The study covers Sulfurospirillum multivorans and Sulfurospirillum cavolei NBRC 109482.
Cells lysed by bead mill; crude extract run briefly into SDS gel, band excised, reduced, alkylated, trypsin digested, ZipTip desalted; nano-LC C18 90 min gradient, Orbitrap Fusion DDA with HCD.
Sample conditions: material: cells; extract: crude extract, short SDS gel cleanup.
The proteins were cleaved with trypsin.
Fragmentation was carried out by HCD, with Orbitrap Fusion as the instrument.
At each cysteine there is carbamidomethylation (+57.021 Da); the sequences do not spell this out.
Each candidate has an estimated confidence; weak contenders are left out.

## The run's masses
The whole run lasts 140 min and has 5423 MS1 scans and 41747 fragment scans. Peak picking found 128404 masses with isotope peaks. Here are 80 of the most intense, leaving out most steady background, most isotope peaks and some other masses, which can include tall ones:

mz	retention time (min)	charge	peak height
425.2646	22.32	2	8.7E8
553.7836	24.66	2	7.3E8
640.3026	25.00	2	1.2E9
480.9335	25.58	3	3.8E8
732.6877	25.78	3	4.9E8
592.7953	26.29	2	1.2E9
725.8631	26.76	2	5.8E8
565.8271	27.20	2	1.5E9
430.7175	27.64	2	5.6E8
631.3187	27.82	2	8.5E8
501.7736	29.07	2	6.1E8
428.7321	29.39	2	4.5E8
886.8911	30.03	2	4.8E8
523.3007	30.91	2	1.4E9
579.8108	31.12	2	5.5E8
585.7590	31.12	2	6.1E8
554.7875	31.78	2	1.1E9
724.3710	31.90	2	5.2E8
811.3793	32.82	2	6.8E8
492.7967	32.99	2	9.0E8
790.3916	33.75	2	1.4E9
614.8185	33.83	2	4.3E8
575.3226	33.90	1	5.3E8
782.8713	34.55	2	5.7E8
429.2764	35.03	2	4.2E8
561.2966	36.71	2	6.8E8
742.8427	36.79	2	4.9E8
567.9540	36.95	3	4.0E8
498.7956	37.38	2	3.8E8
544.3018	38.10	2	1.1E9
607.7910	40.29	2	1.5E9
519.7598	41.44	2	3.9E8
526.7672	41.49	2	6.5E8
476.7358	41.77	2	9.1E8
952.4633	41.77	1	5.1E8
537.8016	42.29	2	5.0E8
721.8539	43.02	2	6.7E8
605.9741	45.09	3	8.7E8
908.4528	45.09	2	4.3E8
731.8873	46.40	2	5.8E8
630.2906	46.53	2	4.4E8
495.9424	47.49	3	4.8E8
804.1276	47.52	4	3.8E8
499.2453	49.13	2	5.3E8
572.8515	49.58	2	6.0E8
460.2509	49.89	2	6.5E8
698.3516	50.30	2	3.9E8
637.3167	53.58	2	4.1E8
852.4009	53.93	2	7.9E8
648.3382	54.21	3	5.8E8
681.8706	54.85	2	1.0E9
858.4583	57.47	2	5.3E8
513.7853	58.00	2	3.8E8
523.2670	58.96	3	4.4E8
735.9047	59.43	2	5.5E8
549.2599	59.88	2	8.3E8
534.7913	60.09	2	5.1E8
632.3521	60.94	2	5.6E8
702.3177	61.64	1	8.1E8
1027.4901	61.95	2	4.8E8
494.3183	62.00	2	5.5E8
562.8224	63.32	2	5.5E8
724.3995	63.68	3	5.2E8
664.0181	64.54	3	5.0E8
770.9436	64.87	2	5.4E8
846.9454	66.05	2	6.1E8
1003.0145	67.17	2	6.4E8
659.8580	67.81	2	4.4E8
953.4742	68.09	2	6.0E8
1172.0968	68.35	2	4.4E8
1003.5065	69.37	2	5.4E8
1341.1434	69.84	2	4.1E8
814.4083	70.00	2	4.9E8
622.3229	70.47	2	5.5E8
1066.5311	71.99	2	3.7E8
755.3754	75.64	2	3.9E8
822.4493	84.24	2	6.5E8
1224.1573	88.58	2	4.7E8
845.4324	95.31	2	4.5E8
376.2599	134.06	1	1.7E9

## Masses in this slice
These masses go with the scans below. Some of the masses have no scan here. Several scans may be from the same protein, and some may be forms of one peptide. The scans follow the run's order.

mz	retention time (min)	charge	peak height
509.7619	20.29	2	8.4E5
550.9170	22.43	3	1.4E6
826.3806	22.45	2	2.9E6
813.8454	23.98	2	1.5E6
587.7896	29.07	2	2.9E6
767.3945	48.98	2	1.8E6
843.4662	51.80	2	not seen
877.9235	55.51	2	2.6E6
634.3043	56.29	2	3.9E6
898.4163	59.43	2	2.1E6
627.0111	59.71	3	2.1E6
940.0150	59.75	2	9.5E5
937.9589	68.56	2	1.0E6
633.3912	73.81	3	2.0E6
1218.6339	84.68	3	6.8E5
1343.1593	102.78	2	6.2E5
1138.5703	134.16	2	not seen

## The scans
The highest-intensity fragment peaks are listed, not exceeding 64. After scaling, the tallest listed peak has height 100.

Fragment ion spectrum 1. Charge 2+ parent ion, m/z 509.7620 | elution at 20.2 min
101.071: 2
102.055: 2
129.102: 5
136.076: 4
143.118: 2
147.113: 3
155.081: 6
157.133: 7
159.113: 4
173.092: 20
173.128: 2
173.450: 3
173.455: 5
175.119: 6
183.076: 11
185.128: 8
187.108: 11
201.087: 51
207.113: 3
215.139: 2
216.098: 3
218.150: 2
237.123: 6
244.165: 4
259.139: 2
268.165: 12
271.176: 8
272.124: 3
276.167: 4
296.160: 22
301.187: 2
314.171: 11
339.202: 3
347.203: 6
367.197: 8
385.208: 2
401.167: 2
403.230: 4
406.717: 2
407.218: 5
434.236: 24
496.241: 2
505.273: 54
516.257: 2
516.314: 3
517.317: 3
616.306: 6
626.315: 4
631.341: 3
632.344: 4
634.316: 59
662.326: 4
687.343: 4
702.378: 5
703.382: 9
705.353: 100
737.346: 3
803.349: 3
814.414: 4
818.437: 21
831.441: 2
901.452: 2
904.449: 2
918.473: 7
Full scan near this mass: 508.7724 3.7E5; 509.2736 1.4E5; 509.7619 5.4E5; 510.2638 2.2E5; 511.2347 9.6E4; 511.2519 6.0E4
Sequence: EAIAEASATR
How sure: high
From: RND family protein (SMUL_0804, A0AA86E1S3)
Assignments: 102.055 a1, 157.133 int AI-CO, 173.092 a2, 175.119 y1, 183.076 b2-H2O, 185.128 int AI, 201.087 b2, 259.139 y2-NH3, 272.124 int AEA, 276.167 y2, 296.160 b3-H2O, 314.171 b3, 347.203 y3, 367.197 b4-H2O, 385.208 b4, 434.236 y4, 496.241 b5-H2O, 505.273 y5, 616.306 y6-H2O, 634.316 y6, 687.343 y7-H2O, 705.353 y7, 818.437 y8

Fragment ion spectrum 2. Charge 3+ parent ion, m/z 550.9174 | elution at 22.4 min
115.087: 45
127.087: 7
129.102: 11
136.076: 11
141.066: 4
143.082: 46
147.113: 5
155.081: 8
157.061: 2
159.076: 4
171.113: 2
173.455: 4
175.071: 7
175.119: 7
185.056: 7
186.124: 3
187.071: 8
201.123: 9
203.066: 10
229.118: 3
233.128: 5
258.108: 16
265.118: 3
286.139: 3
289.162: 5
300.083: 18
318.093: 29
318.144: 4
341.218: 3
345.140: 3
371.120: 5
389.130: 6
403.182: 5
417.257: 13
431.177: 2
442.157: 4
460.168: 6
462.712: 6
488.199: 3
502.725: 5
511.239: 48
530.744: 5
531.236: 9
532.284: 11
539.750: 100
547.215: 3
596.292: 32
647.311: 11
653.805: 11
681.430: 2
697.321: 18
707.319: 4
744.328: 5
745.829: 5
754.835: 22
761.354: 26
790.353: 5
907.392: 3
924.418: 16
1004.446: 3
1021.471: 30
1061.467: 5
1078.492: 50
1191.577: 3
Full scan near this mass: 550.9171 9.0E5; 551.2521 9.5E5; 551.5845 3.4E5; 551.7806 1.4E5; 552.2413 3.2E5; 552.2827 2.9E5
Sequence: AADSDIGPYNDDKNR
How sure: high
From: Cytochrome c family protein (SMUL_0337, A0AA86AJD6)
Assignments: 115.087 a2, 127.087 int GP-CO, 136.076 imm. Y, 143.082 b2, 155.081 int GP, 159.076 int AD-CO, 171.113 int IG, 175.071 int DS-CO, 175.119 y1, 185.056 int DS-H2O, 187.071 int AD, 201.123 int DI-CO, 203.066 int DS, 229.118 int DI, 258.108 b3, 286.139 int DIG, 289.162 y2, 300.083 int DSD-H2O, 318.093 int DSD, 318.144 int GPY, 345.140 b4, 389.130 int ADSD, 417.257 y3, 431.177 int DSDI, 442.157 b5-H2O, 460.168 b5, 462.712 y7^2, 502.725 y8-NH3^2, 511.239 y8^2, 530.744 y9-H2O^2, 531.236 y9-NH3^2, 532.284 y4, 539.750 y9^2, 596.292 y10^2, 647.311 y5, 653.805 y11^2, 697.321 y12^2, 744.328 y6-NH3, 745.829 y13-H2O^2, 754.835 y13^2, 761.354 y6, 790.353 y14^2, 907.392 y7-NH3, 924.418 y7, 1021.471 y8, 1061.467 y9-NH3, 1078.492 y9, 1191.577 y10

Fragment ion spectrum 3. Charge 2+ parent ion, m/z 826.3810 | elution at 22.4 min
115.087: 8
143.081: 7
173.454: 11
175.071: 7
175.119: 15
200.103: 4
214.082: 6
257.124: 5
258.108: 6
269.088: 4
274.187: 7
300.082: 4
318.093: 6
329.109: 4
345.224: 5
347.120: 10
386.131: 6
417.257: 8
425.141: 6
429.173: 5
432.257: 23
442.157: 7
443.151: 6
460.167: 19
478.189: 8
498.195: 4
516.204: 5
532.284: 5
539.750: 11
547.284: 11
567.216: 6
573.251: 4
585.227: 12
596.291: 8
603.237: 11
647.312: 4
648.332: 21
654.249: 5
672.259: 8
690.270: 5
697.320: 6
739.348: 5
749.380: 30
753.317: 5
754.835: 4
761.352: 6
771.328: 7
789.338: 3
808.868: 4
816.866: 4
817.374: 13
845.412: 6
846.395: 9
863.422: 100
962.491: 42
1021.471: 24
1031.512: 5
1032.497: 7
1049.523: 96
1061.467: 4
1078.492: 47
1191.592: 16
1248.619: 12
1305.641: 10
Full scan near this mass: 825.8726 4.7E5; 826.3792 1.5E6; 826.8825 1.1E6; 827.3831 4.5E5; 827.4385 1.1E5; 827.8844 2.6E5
Sequence: AADSDIGPYNDDKNR selected as M+1
How sure: fairly high
From: Cytochrome c family protein (SMUL_0337, A0AA86AJD6)
Assignments: 115.087 a2, 143.081 b2, 175.119 y1, 258.108 b3, 300.082 int DSD-H2O, 318.093 int DSD, 417.257 y3, 442.157 b5-H2O, 460.167 b5, 532.284 y4, 539.750 y9^2, 573.251 b6, 596.291 y10^2, 647.312 y5, 697.320 y12^2, 754.835 y13^2, 761.352 y6, 816.866 prec-H2O^2, 817.374 prec-H2O^2 M+1, 1021.471 y8, 1061.467 y9-NH3, 1078.492 y9

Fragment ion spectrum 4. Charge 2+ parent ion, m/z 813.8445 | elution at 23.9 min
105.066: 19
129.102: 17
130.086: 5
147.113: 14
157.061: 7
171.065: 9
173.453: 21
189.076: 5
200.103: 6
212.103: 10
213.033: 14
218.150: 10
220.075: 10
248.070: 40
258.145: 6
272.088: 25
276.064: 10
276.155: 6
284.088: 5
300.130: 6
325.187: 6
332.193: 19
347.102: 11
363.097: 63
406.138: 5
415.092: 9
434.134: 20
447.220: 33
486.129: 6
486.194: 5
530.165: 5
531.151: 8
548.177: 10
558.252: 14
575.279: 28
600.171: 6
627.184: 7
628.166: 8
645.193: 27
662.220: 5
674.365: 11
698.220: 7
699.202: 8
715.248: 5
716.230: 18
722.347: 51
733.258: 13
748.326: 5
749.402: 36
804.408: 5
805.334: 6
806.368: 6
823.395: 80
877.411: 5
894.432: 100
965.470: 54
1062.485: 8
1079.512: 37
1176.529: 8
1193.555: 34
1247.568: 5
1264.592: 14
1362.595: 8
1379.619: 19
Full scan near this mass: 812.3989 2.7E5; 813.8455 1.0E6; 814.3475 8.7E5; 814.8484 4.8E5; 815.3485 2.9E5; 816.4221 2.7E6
Sequence: SCDANNAATFQDNAK
How sure: high
From: EAL domain-containing regulatory protein (SMUL_2373, A0AA86ANF7)
Assignments: 129.102 y1-H2O, 130.086 y1-NH3, 147.113 y1, 218.150 y2, 220.075 a2, 248.070 b2, 276.064 int CD, 300.130 int ANN, 332.193 y3, 347.102 int CDA, 363.097 b3, 406.138 a4, 434.134 b4, 447.220 y4, 530.165 b5-H2O, 531.151 b5-NH3, 548.177 b5, 558.252 y5-NH3, 575.279 y5, 645.193 b6-NH3, 662.220 b6, 715.248 b7-H2O, 716.230 b7-NH3, 722.347 y6, 733.258 b7, 805.334 prec-NH3^2, 806.368 y7-NH3, 823.395 y7, 877.411 y8-NH3, 894.432 y8, 965.470 y9, 1062.485 y10-NH3, 1079.512 y10, 1176.529 y11-NH3, 1193.555 y11, 1247.568 y12-NH3, 1264.592 y12, 1362.595 y13-NH3, 1379.619 y13

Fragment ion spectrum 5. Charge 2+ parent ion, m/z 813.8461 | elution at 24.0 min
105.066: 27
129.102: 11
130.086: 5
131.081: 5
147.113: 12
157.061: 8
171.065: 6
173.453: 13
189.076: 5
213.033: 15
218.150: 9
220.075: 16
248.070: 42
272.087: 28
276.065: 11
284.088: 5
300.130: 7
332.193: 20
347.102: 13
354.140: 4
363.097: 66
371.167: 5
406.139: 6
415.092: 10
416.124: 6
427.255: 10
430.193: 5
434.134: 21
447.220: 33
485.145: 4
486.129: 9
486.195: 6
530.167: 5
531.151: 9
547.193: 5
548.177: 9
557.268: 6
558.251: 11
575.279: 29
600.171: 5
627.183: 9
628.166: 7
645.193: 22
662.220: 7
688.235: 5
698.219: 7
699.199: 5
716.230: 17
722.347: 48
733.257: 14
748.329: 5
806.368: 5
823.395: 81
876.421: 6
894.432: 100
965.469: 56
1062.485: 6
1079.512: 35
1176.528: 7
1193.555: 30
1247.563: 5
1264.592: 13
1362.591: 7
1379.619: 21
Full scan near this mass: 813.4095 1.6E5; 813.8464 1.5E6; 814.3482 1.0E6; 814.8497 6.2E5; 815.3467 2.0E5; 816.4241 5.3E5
Same precursor as scan 4 and at about the same time. The peaks in common include scan 4's y6, y7, y8, y9, y10, y11, y12 and y13.
Sequence: SCDANNAATFQDNAK
How sure: high
From: EAL domain-containing regulatory protein (SMUL_2373, A0AA86ANF7)
Assignments: 129.102 y1-H2O, 130.086 y1-NH3, 147.113 y1, 218.150 y2, 220.075 a2, 248.070 b2, 276.065 int CD, 300.130 int ANN, 332.193 y3, 347.102 int CDA, 363.097 b3, 371.167 int ANNA, 406.139 a4, 416.124 b4-H2O, 430.193 y4-NH3, 434.134 b4, 447.220 y4, 530.167 b5-H2O, 531.151 b5-NH3, 548.177 b5, 557.268 y5-H2O, 558.251 y5-NH3, 575.279 y5, 645.193 b6-NH3, 662.220 b6, 716.230 b7-NH3, 722.347 y6, 733.257 b7, 806.368 y7-NH3, 823.395 y7, 876.421 y8-H2O, 894.432 y8, 965.469 y9, 1062.485 y10-NH3, 1079.512 y10, 1176.528 y11-NH3, 1193.555 y11, 1247.563 y12-NH3, 1264.592 y12, 1362.591 y13-NH3, 1379.619 y13

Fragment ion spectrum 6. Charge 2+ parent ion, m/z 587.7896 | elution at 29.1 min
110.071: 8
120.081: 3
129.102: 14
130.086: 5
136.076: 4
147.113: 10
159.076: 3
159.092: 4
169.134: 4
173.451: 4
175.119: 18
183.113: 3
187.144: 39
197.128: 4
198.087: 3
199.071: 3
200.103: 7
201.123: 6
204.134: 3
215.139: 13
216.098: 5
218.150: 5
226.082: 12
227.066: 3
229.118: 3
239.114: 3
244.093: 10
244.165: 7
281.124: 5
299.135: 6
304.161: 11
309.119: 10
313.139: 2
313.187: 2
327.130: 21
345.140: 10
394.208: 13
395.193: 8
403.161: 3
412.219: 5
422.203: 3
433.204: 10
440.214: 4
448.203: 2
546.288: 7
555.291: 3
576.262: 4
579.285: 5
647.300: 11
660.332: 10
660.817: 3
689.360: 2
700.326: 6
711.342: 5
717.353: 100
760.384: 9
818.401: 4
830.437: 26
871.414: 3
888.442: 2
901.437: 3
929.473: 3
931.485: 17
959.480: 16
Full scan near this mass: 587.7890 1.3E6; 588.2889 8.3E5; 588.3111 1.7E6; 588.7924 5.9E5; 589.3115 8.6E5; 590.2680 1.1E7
Sequence: ENTIGNIEER
How sure: high
From: Cytochrome c family protein (SMUL_0337, A0AA86AJD6)
Assignments: 175.119 y1, 187.144 int TI-CO, 197.128 int TI-H2O, 215.139 int TI, 216.098 a2, 226.082 b2-H2O, 227.066 b2-NH3, 244.093 b2, 304.161 y2, 327.130 b3-H2O, 345.140 b3, 433.204 y3, 440.214 b4-H2O, 546.288 y4, 660.332 y5, 700.326 y6-NH3, 717.353 y6, 830.437 y7, 871.414 b8, 931.485 y8

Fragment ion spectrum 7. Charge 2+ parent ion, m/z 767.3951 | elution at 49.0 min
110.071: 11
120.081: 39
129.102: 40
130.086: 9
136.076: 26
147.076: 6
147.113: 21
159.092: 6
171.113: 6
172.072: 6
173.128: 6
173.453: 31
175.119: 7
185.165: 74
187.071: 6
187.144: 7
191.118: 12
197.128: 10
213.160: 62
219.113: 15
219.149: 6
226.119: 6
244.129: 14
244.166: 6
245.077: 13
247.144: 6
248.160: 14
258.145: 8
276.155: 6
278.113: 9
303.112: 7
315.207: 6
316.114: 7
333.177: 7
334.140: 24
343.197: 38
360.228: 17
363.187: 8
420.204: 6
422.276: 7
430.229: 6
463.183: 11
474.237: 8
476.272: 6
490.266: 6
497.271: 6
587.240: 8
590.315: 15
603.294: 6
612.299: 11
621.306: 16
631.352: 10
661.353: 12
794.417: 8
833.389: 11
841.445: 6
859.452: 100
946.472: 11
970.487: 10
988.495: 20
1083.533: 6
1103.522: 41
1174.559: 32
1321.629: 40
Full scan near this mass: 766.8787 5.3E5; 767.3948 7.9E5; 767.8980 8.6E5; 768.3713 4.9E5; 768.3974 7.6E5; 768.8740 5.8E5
Sequence: IVFADEPTANLDTK
How sure: high
From: ABC transporter ATPase (SMUL_3141, A0AA86E420)
Assignments: 120.081 imm. F, 129.102 y1-H2O, 130.086 y1-NH3, 147.113 y1, 185.165 a2, 187.071 int AD, 191.118 int FA-CO, 213.160 b2, 219.113 int FA, 219.149 int VF-CO, 245.077 int DE, 247.144 int VF, 248.160 y2, 316.114 int ADE, 334.140 int FAD, 360.228 b3, 363.187 y3, 430.229 y8^2, 463.183 int FADE, 476.272 y4, 497.271 int PTANL, 590.315 y5, 612.299 int PTANLD, 661.353 y6, 841.445 y8-H2O, 859.452 y8, 970.487 y9-H2O, 988.495 y9, 1103.522 y10, 1174.559 y11, 1321.629 y12
Probable co-eluting peptide: NGMFHIIEEGEEK [z=2] - 172.072 b2, 276.155 y2, 303.112 b3, 587.240 b5, 833.389 y7, 946.472 y8, 1083.533 y9

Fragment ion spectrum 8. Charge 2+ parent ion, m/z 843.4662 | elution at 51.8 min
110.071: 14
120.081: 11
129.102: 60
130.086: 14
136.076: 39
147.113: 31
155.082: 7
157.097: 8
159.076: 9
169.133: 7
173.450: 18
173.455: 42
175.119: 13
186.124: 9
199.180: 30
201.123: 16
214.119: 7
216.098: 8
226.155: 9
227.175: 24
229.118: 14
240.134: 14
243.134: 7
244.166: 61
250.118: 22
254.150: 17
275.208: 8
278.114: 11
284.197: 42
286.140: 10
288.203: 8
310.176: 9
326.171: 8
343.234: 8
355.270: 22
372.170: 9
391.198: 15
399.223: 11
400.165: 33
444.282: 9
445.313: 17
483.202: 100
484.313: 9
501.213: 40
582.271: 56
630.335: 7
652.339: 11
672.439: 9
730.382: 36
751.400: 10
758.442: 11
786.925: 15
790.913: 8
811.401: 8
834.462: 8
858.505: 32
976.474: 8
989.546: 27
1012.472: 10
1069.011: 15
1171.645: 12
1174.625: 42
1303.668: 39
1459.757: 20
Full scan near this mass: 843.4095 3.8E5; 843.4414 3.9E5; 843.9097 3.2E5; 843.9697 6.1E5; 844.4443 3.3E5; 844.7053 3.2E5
Sequence: LLGVEGQMGENLGLKK
How sure: high
From: Amino acid ABC transporter, periplasmic binding protein AapJ (SMUL_1615, A0AA86DY74)
Assignments: 129.102 y1-H2O, 130.086 y1-NH3, 147.113 y1, 199.180 a2, 227.175 b2, 275.208 y2, 284.197 b3, 286.140 int GVE, 399.223 int LGVE, 445.313 y4, 652.339 y12^2, 672.439 y6, 730.382 y14^2, 786.925 y15^2, 811.401 b8-NH3, 834.462 prec-H2O^2, 858.505 y8, 989.546 y9, 1174.625 y11, 1303.668 y12, 1459.757 y14

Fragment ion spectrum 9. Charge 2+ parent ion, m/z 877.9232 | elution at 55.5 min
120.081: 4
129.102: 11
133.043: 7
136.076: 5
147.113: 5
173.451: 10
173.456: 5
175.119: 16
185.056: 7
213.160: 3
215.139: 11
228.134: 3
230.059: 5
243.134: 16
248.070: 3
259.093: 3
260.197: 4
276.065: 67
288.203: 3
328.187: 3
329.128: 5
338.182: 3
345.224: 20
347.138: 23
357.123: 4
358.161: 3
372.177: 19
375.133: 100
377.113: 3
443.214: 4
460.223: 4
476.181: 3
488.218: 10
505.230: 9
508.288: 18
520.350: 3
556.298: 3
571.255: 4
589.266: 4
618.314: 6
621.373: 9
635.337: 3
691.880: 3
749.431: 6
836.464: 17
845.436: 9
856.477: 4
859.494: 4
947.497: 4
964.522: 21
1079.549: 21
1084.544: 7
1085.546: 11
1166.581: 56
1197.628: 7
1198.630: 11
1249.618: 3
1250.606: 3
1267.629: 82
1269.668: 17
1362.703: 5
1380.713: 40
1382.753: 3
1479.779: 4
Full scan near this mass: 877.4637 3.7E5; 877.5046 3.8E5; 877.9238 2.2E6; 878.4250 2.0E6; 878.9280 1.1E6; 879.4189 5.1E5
Sequence: CDVLTSDQSQLYGLR
How sure: high
From: Amino acid ABC transporter, periplasmic binding protein AapJ (SMUL_1615, A0AA86DY74)
Assignments: 133.043 a1, 136.076 imm. Y, 175.119 y1, 213.160 int VL, 215.139 int LT, 248.070 a2, 276.065 b2, 288.203 y2, 328.187 int DVL, 345.224 y3, 347.138 a3, 357.123 b3-H2O, 375.133 b3, 460.223 a4, 488.218 b4, 508.288 y4, 571.255 b5-H2O, 589.266 b5, 621.373 y5, 749.431 y6, 836.464 y7, 947.497 y8-NH3, 964.522 y8, 1079.549 y9, 1166.581 y10, 1249.618 y11-H2O, 1250.606 y11-NH3, 1267.629 y11, 1362.703 y12-H2O, 1380.713 y12, 1479.779 y13

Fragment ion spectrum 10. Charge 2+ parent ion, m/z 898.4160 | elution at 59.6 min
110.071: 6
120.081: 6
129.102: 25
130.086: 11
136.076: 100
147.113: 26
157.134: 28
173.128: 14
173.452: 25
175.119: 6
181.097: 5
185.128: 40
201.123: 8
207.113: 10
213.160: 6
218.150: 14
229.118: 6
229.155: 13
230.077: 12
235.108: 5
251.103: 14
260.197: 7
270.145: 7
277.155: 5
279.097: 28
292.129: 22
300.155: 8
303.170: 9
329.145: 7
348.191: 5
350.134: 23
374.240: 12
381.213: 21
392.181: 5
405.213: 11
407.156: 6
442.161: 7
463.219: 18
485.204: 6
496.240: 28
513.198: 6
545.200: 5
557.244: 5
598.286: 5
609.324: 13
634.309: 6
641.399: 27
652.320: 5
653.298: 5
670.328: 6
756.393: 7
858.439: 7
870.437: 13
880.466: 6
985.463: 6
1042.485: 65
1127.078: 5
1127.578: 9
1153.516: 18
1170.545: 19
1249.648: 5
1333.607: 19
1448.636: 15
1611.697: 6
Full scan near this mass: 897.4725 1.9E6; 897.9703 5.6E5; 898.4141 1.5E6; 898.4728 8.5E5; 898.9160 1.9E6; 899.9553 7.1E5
Sequence: IAYDYQGDNFIDYAK
How sure: high
From: Dihydroneopterin aldolase (SMUL_0315, A0AA86AKM4)
Assignments: 120.081 imm. F, 129.102 y1-H2O, 130.086 y1-NH3, 136.076 imm. Y, 147.113 y1, 157.134 a2, 185.128 b2, 201.123 y2-NH3, 207.113 int AY-CO, 218.150 y2, 229.118 int ID, 230.077 int DN, 235.108 int AY, 251.103 int YD-CO, 279.097 int YD, 292.129 int YQ, 348.191 b3, 350.134 int AYD, 381.213 y3, 392.181 int IDY, 407.156 int DYQ, 442.161 int YDY, 463.219 b4, 496.240 y4, 513.198 int AYDY, 609.324 y5, 756.393 y6, 870.437 y7, 985.463 y8, 1042.485 y9, 1153.516 y10-NH3, 1170.545 y10, 1333.607 y11, 1448.636 y12, 1611.697 y13

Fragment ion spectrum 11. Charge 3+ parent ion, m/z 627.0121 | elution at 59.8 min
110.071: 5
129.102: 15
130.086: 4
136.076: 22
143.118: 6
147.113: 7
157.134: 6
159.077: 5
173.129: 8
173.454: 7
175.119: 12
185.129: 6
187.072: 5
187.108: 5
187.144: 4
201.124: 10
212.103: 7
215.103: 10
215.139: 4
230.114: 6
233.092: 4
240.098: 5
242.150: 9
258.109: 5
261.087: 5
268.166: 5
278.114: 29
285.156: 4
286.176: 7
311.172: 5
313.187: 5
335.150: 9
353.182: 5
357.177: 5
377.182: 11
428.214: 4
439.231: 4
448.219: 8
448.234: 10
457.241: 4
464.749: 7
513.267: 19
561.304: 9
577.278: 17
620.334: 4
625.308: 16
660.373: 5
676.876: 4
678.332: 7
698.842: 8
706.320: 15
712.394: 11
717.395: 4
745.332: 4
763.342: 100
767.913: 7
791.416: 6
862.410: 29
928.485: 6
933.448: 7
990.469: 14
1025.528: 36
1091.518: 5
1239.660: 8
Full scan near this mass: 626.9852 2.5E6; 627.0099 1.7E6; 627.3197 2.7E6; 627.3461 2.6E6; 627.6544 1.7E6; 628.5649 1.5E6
Sequence: VDIQAITLPHLSESVEK
How sure: high
From: EAL domain-containing regulatory protein (SMUL_2373, A0AA86ANF7)
Assignments: 110.071 imm. H, 129.102 y1-H2O, 130.086 y1-NH3, 147.113 y1, 187.108 a2, 215.103 b2, 268.166 int AIT-H2O, 286.176 int AIT, 313.187 int IQA, 357.177 int DIQ, 428.214 int DIQA, 513.267 y9^2, 620.334 y11^2, 676.876 y12^2, 678.332 y6, 712.394 y13^2, 767.913 y14-NH3^2, 791.416 y7, 1025.528 y9, 1239.660 y11
Probable co-eluting peptide: YNVAIVGATGAVGEELCR [z=3] - 175.119 y1, 278.114 b2, 335.150 y2, 377.182 b3, 448.219 b4, 448.234 y3, 561.304 b5, 577.278 y4, 660.373 b6, 706.320 y5, 717.395 b7, 763.342 y6, 862.410 y7, 933.448 y8, 990.469 y9, 1091.518 y10

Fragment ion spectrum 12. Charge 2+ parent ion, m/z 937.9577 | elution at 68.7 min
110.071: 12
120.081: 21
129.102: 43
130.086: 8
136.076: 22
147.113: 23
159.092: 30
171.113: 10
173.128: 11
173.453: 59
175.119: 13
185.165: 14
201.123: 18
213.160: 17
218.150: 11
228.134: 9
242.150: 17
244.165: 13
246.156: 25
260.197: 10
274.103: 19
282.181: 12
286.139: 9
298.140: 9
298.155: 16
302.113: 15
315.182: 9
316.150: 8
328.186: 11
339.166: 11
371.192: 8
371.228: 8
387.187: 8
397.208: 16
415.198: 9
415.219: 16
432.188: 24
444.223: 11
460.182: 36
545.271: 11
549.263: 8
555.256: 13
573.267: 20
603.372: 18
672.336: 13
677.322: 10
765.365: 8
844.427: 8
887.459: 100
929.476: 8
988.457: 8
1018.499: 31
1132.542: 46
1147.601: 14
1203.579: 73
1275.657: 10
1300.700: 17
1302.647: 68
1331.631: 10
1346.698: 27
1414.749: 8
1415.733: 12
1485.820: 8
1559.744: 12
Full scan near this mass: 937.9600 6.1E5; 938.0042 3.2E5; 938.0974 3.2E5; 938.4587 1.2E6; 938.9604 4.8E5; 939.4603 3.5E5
Sequence: SADWIVANMPLGATSDAR
How sure: high
From: Cytochrome c family protein (SMUL_0337, A0AA86AJD6)
Assignments: 159.092 imm. W, 171.113 int VA, 175.119 y1, 185.165 int IV-CO, 213.160 int IV, 242.150 int LGA, 246.156 y2, 274.103 b3, 302.113 int DW, 415.198 int DWI, 432.188 a4, 460.182 b4, 545.271 a5, 549.263 y5, 555.256 b5-H2O, 573.267 b5, 672.336 b6, 677.322 y7, 887.459 y9, 988.457 b9, 1018.499 y10, 1132.542 y11, 1203.579 y12, 1302.647 y13, 1415.733 y14

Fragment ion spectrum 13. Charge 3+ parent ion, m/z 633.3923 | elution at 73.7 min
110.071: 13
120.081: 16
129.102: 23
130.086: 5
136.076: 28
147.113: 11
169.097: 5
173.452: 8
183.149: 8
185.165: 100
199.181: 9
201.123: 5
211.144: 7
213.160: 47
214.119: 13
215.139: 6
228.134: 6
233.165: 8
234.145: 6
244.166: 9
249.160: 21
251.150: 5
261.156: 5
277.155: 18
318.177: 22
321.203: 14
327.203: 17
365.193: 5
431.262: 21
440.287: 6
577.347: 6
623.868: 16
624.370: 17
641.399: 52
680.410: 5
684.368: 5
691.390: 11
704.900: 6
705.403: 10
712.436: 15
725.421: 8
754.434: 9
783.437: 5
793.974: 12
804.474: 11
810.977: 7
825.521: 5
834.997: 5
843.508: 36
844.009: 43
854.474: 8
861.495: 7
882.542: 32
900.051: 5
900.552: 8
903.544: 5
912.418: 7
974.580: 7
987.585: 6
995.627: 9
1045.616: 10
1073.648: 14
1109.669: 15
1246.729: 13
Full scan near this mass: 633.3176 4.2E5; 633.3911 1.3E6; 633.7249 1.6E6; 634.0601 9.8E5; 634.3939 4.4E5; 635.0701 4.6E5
Sequence: VIVNLIHNIGLAPIIGNK
How sure: high
From: EAL domain-containing regulatory protein (SMUL_2373, A0AA86ANF7)
Assignments: 110.071 imm. H, 129.102 y1-H2O, 130.086 y1-NH3, 147.113 y1, 169.097 int AP, 183.149 int PI-CO, 185.165 a2, 211.144 int PI, 213.160 b2, 214.119 int VN, 228.134 int NL, 251.150 int IH, 261.156 y2, 318.177 y3, 321.203 y6^2, 327.203 int IVN, 365.193 int IHN, 431.262 y4, 440.287 int IVNL, 623.868 y12^2, 624.370 y6-NH3, 641.399 y6, 680.410 y13^2, 712.436 y7, 793.974 y15^2, 825.521 y8, 834.997 y16-NH3^2, 843.508 y16^2, 844.009 y16^2 M+1, 882.542 y9, 900.051 y17^2, 900.552 y17^2 M+1, 903.544 b8, 995.627 y10, 1073.648 b10, 1109.669 y11, 1246.729 y12

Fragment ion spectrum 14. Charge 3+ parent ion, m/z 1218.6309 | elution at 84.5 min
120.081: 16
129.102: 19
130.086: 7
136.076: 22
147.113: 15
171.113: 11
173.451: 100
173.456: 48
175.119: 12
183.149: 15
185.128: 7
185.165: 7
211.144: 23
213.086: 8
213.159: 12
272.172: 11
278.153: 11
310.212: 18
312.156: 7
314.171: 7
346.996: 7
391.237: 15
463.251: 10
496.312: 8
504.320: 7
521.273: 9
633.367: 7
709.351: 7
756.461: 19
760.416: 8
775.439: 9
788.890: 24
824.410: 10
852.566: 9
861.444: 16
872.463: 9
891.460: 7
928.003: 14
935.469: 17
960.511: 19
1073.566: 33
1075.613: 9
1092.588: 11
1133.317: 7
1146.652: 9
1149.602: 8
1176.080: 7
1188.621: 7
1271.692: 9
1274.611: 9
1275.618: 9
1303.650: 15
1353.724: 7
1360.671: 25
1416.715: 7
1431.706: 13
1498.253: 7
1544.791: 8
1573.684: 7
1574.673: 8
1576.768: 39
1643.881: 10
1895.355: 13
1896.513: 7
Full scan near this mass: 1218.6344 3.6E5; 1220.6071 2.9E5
Sequence: unknown

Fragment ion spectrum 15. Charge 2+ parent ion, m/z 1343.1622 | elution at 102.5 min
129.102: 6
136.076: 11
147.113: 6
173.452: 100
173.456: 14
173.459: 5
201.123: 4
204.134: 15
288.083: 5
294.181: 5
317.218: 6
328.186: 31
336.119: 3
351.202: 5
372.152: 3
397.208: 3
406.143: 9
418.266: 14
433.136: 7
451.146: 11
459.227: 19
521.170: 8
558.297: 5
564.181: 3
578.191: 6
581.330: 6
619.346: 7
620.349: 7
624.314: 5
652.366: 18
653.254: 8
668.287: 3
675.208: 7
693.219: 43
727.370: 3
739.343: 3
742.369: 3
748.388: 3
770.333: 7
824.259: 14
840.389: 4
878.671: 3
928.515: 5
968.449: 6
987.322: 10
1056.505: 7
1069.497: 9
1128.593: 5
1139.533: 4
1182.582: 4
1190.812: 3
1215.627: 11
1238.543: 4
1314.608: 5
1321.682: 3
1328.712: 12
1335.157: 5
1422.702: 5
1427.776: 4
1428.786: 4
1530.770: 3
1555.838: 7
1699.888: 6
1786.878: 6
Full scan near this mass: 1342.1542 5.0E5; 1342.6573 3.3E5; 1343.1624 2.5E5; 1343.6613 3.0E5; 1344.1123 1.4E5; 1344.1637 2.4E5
Sequence: QNEGTTGVIANAFSLITGATDSWGFK
How sure: fairly high
From: Formylmethanofuran dehydrogenase subunit E domain-containing protein (SMUL_3209, A0AA86AP07)
Assignments: 129.102 y1-H2O, 147.113 y1, 294.181 y2, 351.202 y3, 372.152 b3, 624.314 y5, 739.343 y6, 770.333 b8-NH3, 840.389 y7, 968.449 y9, 1069.497 y10, 1139.533 b12-NH3, 1182.582 y11

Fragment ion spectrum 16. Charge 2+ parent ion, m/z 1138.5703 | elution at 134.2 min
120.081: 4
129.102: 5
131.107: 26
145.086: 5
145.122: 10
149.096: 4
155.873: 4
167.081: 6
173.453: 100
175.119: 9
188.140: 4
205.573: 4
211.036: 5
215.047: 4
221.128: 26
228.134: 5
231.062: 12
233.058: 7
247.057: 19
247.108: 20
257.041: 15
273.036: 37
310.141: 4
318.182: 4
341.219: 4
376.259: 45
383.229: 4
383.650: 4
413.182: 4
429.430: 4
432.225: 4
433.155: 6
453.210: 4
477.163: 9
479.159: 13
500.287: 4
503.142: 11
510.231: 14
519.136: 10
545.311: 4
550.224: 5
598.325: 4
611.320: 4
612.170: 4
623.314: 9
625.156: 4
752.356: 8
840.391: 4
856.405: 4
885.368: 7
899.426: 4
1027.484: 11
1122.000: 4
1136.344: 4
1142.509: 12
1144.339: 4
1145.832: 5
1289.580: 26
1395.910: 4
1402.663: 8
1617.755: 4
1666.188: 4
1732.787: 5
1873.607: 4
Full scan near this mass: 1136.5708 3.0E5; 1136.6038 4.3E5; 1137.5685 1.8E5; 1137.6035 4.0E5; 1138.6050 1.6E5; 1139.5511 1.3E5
Sequence: none found

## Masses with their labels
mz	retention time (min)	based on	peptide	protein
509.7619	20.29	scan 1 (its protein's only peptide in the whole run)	EAIAEASATR	RND family protein (A0AA86E1S3) (rests on one peptide)
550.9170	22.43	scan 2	AADSDIGPYNDDKNR	Cytochrome c family protein (A0AA86AJD6)
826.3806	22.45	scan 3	AADSDIGPYNDDKNR selected as M+1	Cytochrome c family protein (A0AA86AJD6)
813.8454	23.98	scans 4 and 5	SCDANNAATFQDNAK	EAL domain-containing regulatory protein (A0AA86ANF7)
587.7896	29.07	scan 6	ENTIGNIEER	Cytochrome c family protein (A0AA86AJD6)
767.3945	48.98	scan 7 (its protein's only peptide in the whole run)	IVFADEPTANLDTK	ABC transporter ATPase (A0AA86E420) (rests on one peptide)
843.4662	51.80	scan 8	LLGVEGQMGENLGLKK	Amino acid ABC transporter, periplasmic binding protein AapJ (A0AA86DY74)
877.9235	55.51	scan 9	CDVLTSDQSQLYGLR	Amino acid ABC transporter, periplasmic binding protein AapJ (A0AA86DY74)
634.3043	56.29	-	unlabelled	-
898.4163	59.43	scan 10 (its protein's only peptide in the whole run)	IAYDYQGDNFIDYAK	Dihydroneopterin aldolase (A0AA86AKM4) (rests on one peptide)
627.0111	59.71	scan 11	VDIQAITLPHLSESVEK	EAL domain-containing regulatory protein (A0AA86ANF7)
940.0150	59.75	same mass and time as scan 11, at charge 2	VDIQAITLPHLSESVEK	EAL domain-containing regulatory protein (A0AA86ANF7)
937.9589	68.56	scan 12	SADWIVANMPLGATSDAR	Cytochrome c family protein (A0AA86AJD6)
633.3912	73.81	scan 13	VIVNLIHNIGLAPIIGNK	EAL domain-containing regulatory protein (A0AA86ANF7)
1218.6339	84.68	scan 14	unlabelled	-
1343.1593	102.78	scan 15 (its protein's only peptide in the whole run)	QNEGTTGVIANAFSLITGATDSWGFK	Formylmethanofuran dehydrogenase subunit E domain-containing protein (A0AA86AP07) (rests on one peptide)
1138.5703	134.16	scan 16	unlabelled	-

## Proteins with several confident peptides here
- Scans 2, 3, 6 and 12: 3 peptides of Cytochrome c family protein (SMUL_0337, A0AA86AJD6). These scans cover residues 122-131, 246-263 and 301-315 of its 331 residues.
- Scans 4, 5, 11 and 13: 3 peptides of EAL domain-containing regulatory protein (SMUL_2373, A0AA86ANF7). These scans cover residues 26-40, 45-62 and 141-157 of its 413 residues.
- Scans 8 and 9: 2 peptides of Amino acid ABC transporter, periplasmic binding protein AapJ (SMUL_1615, A0AA86DY74). These scans cover residues 193-207 and 277-292 of its 341 residues.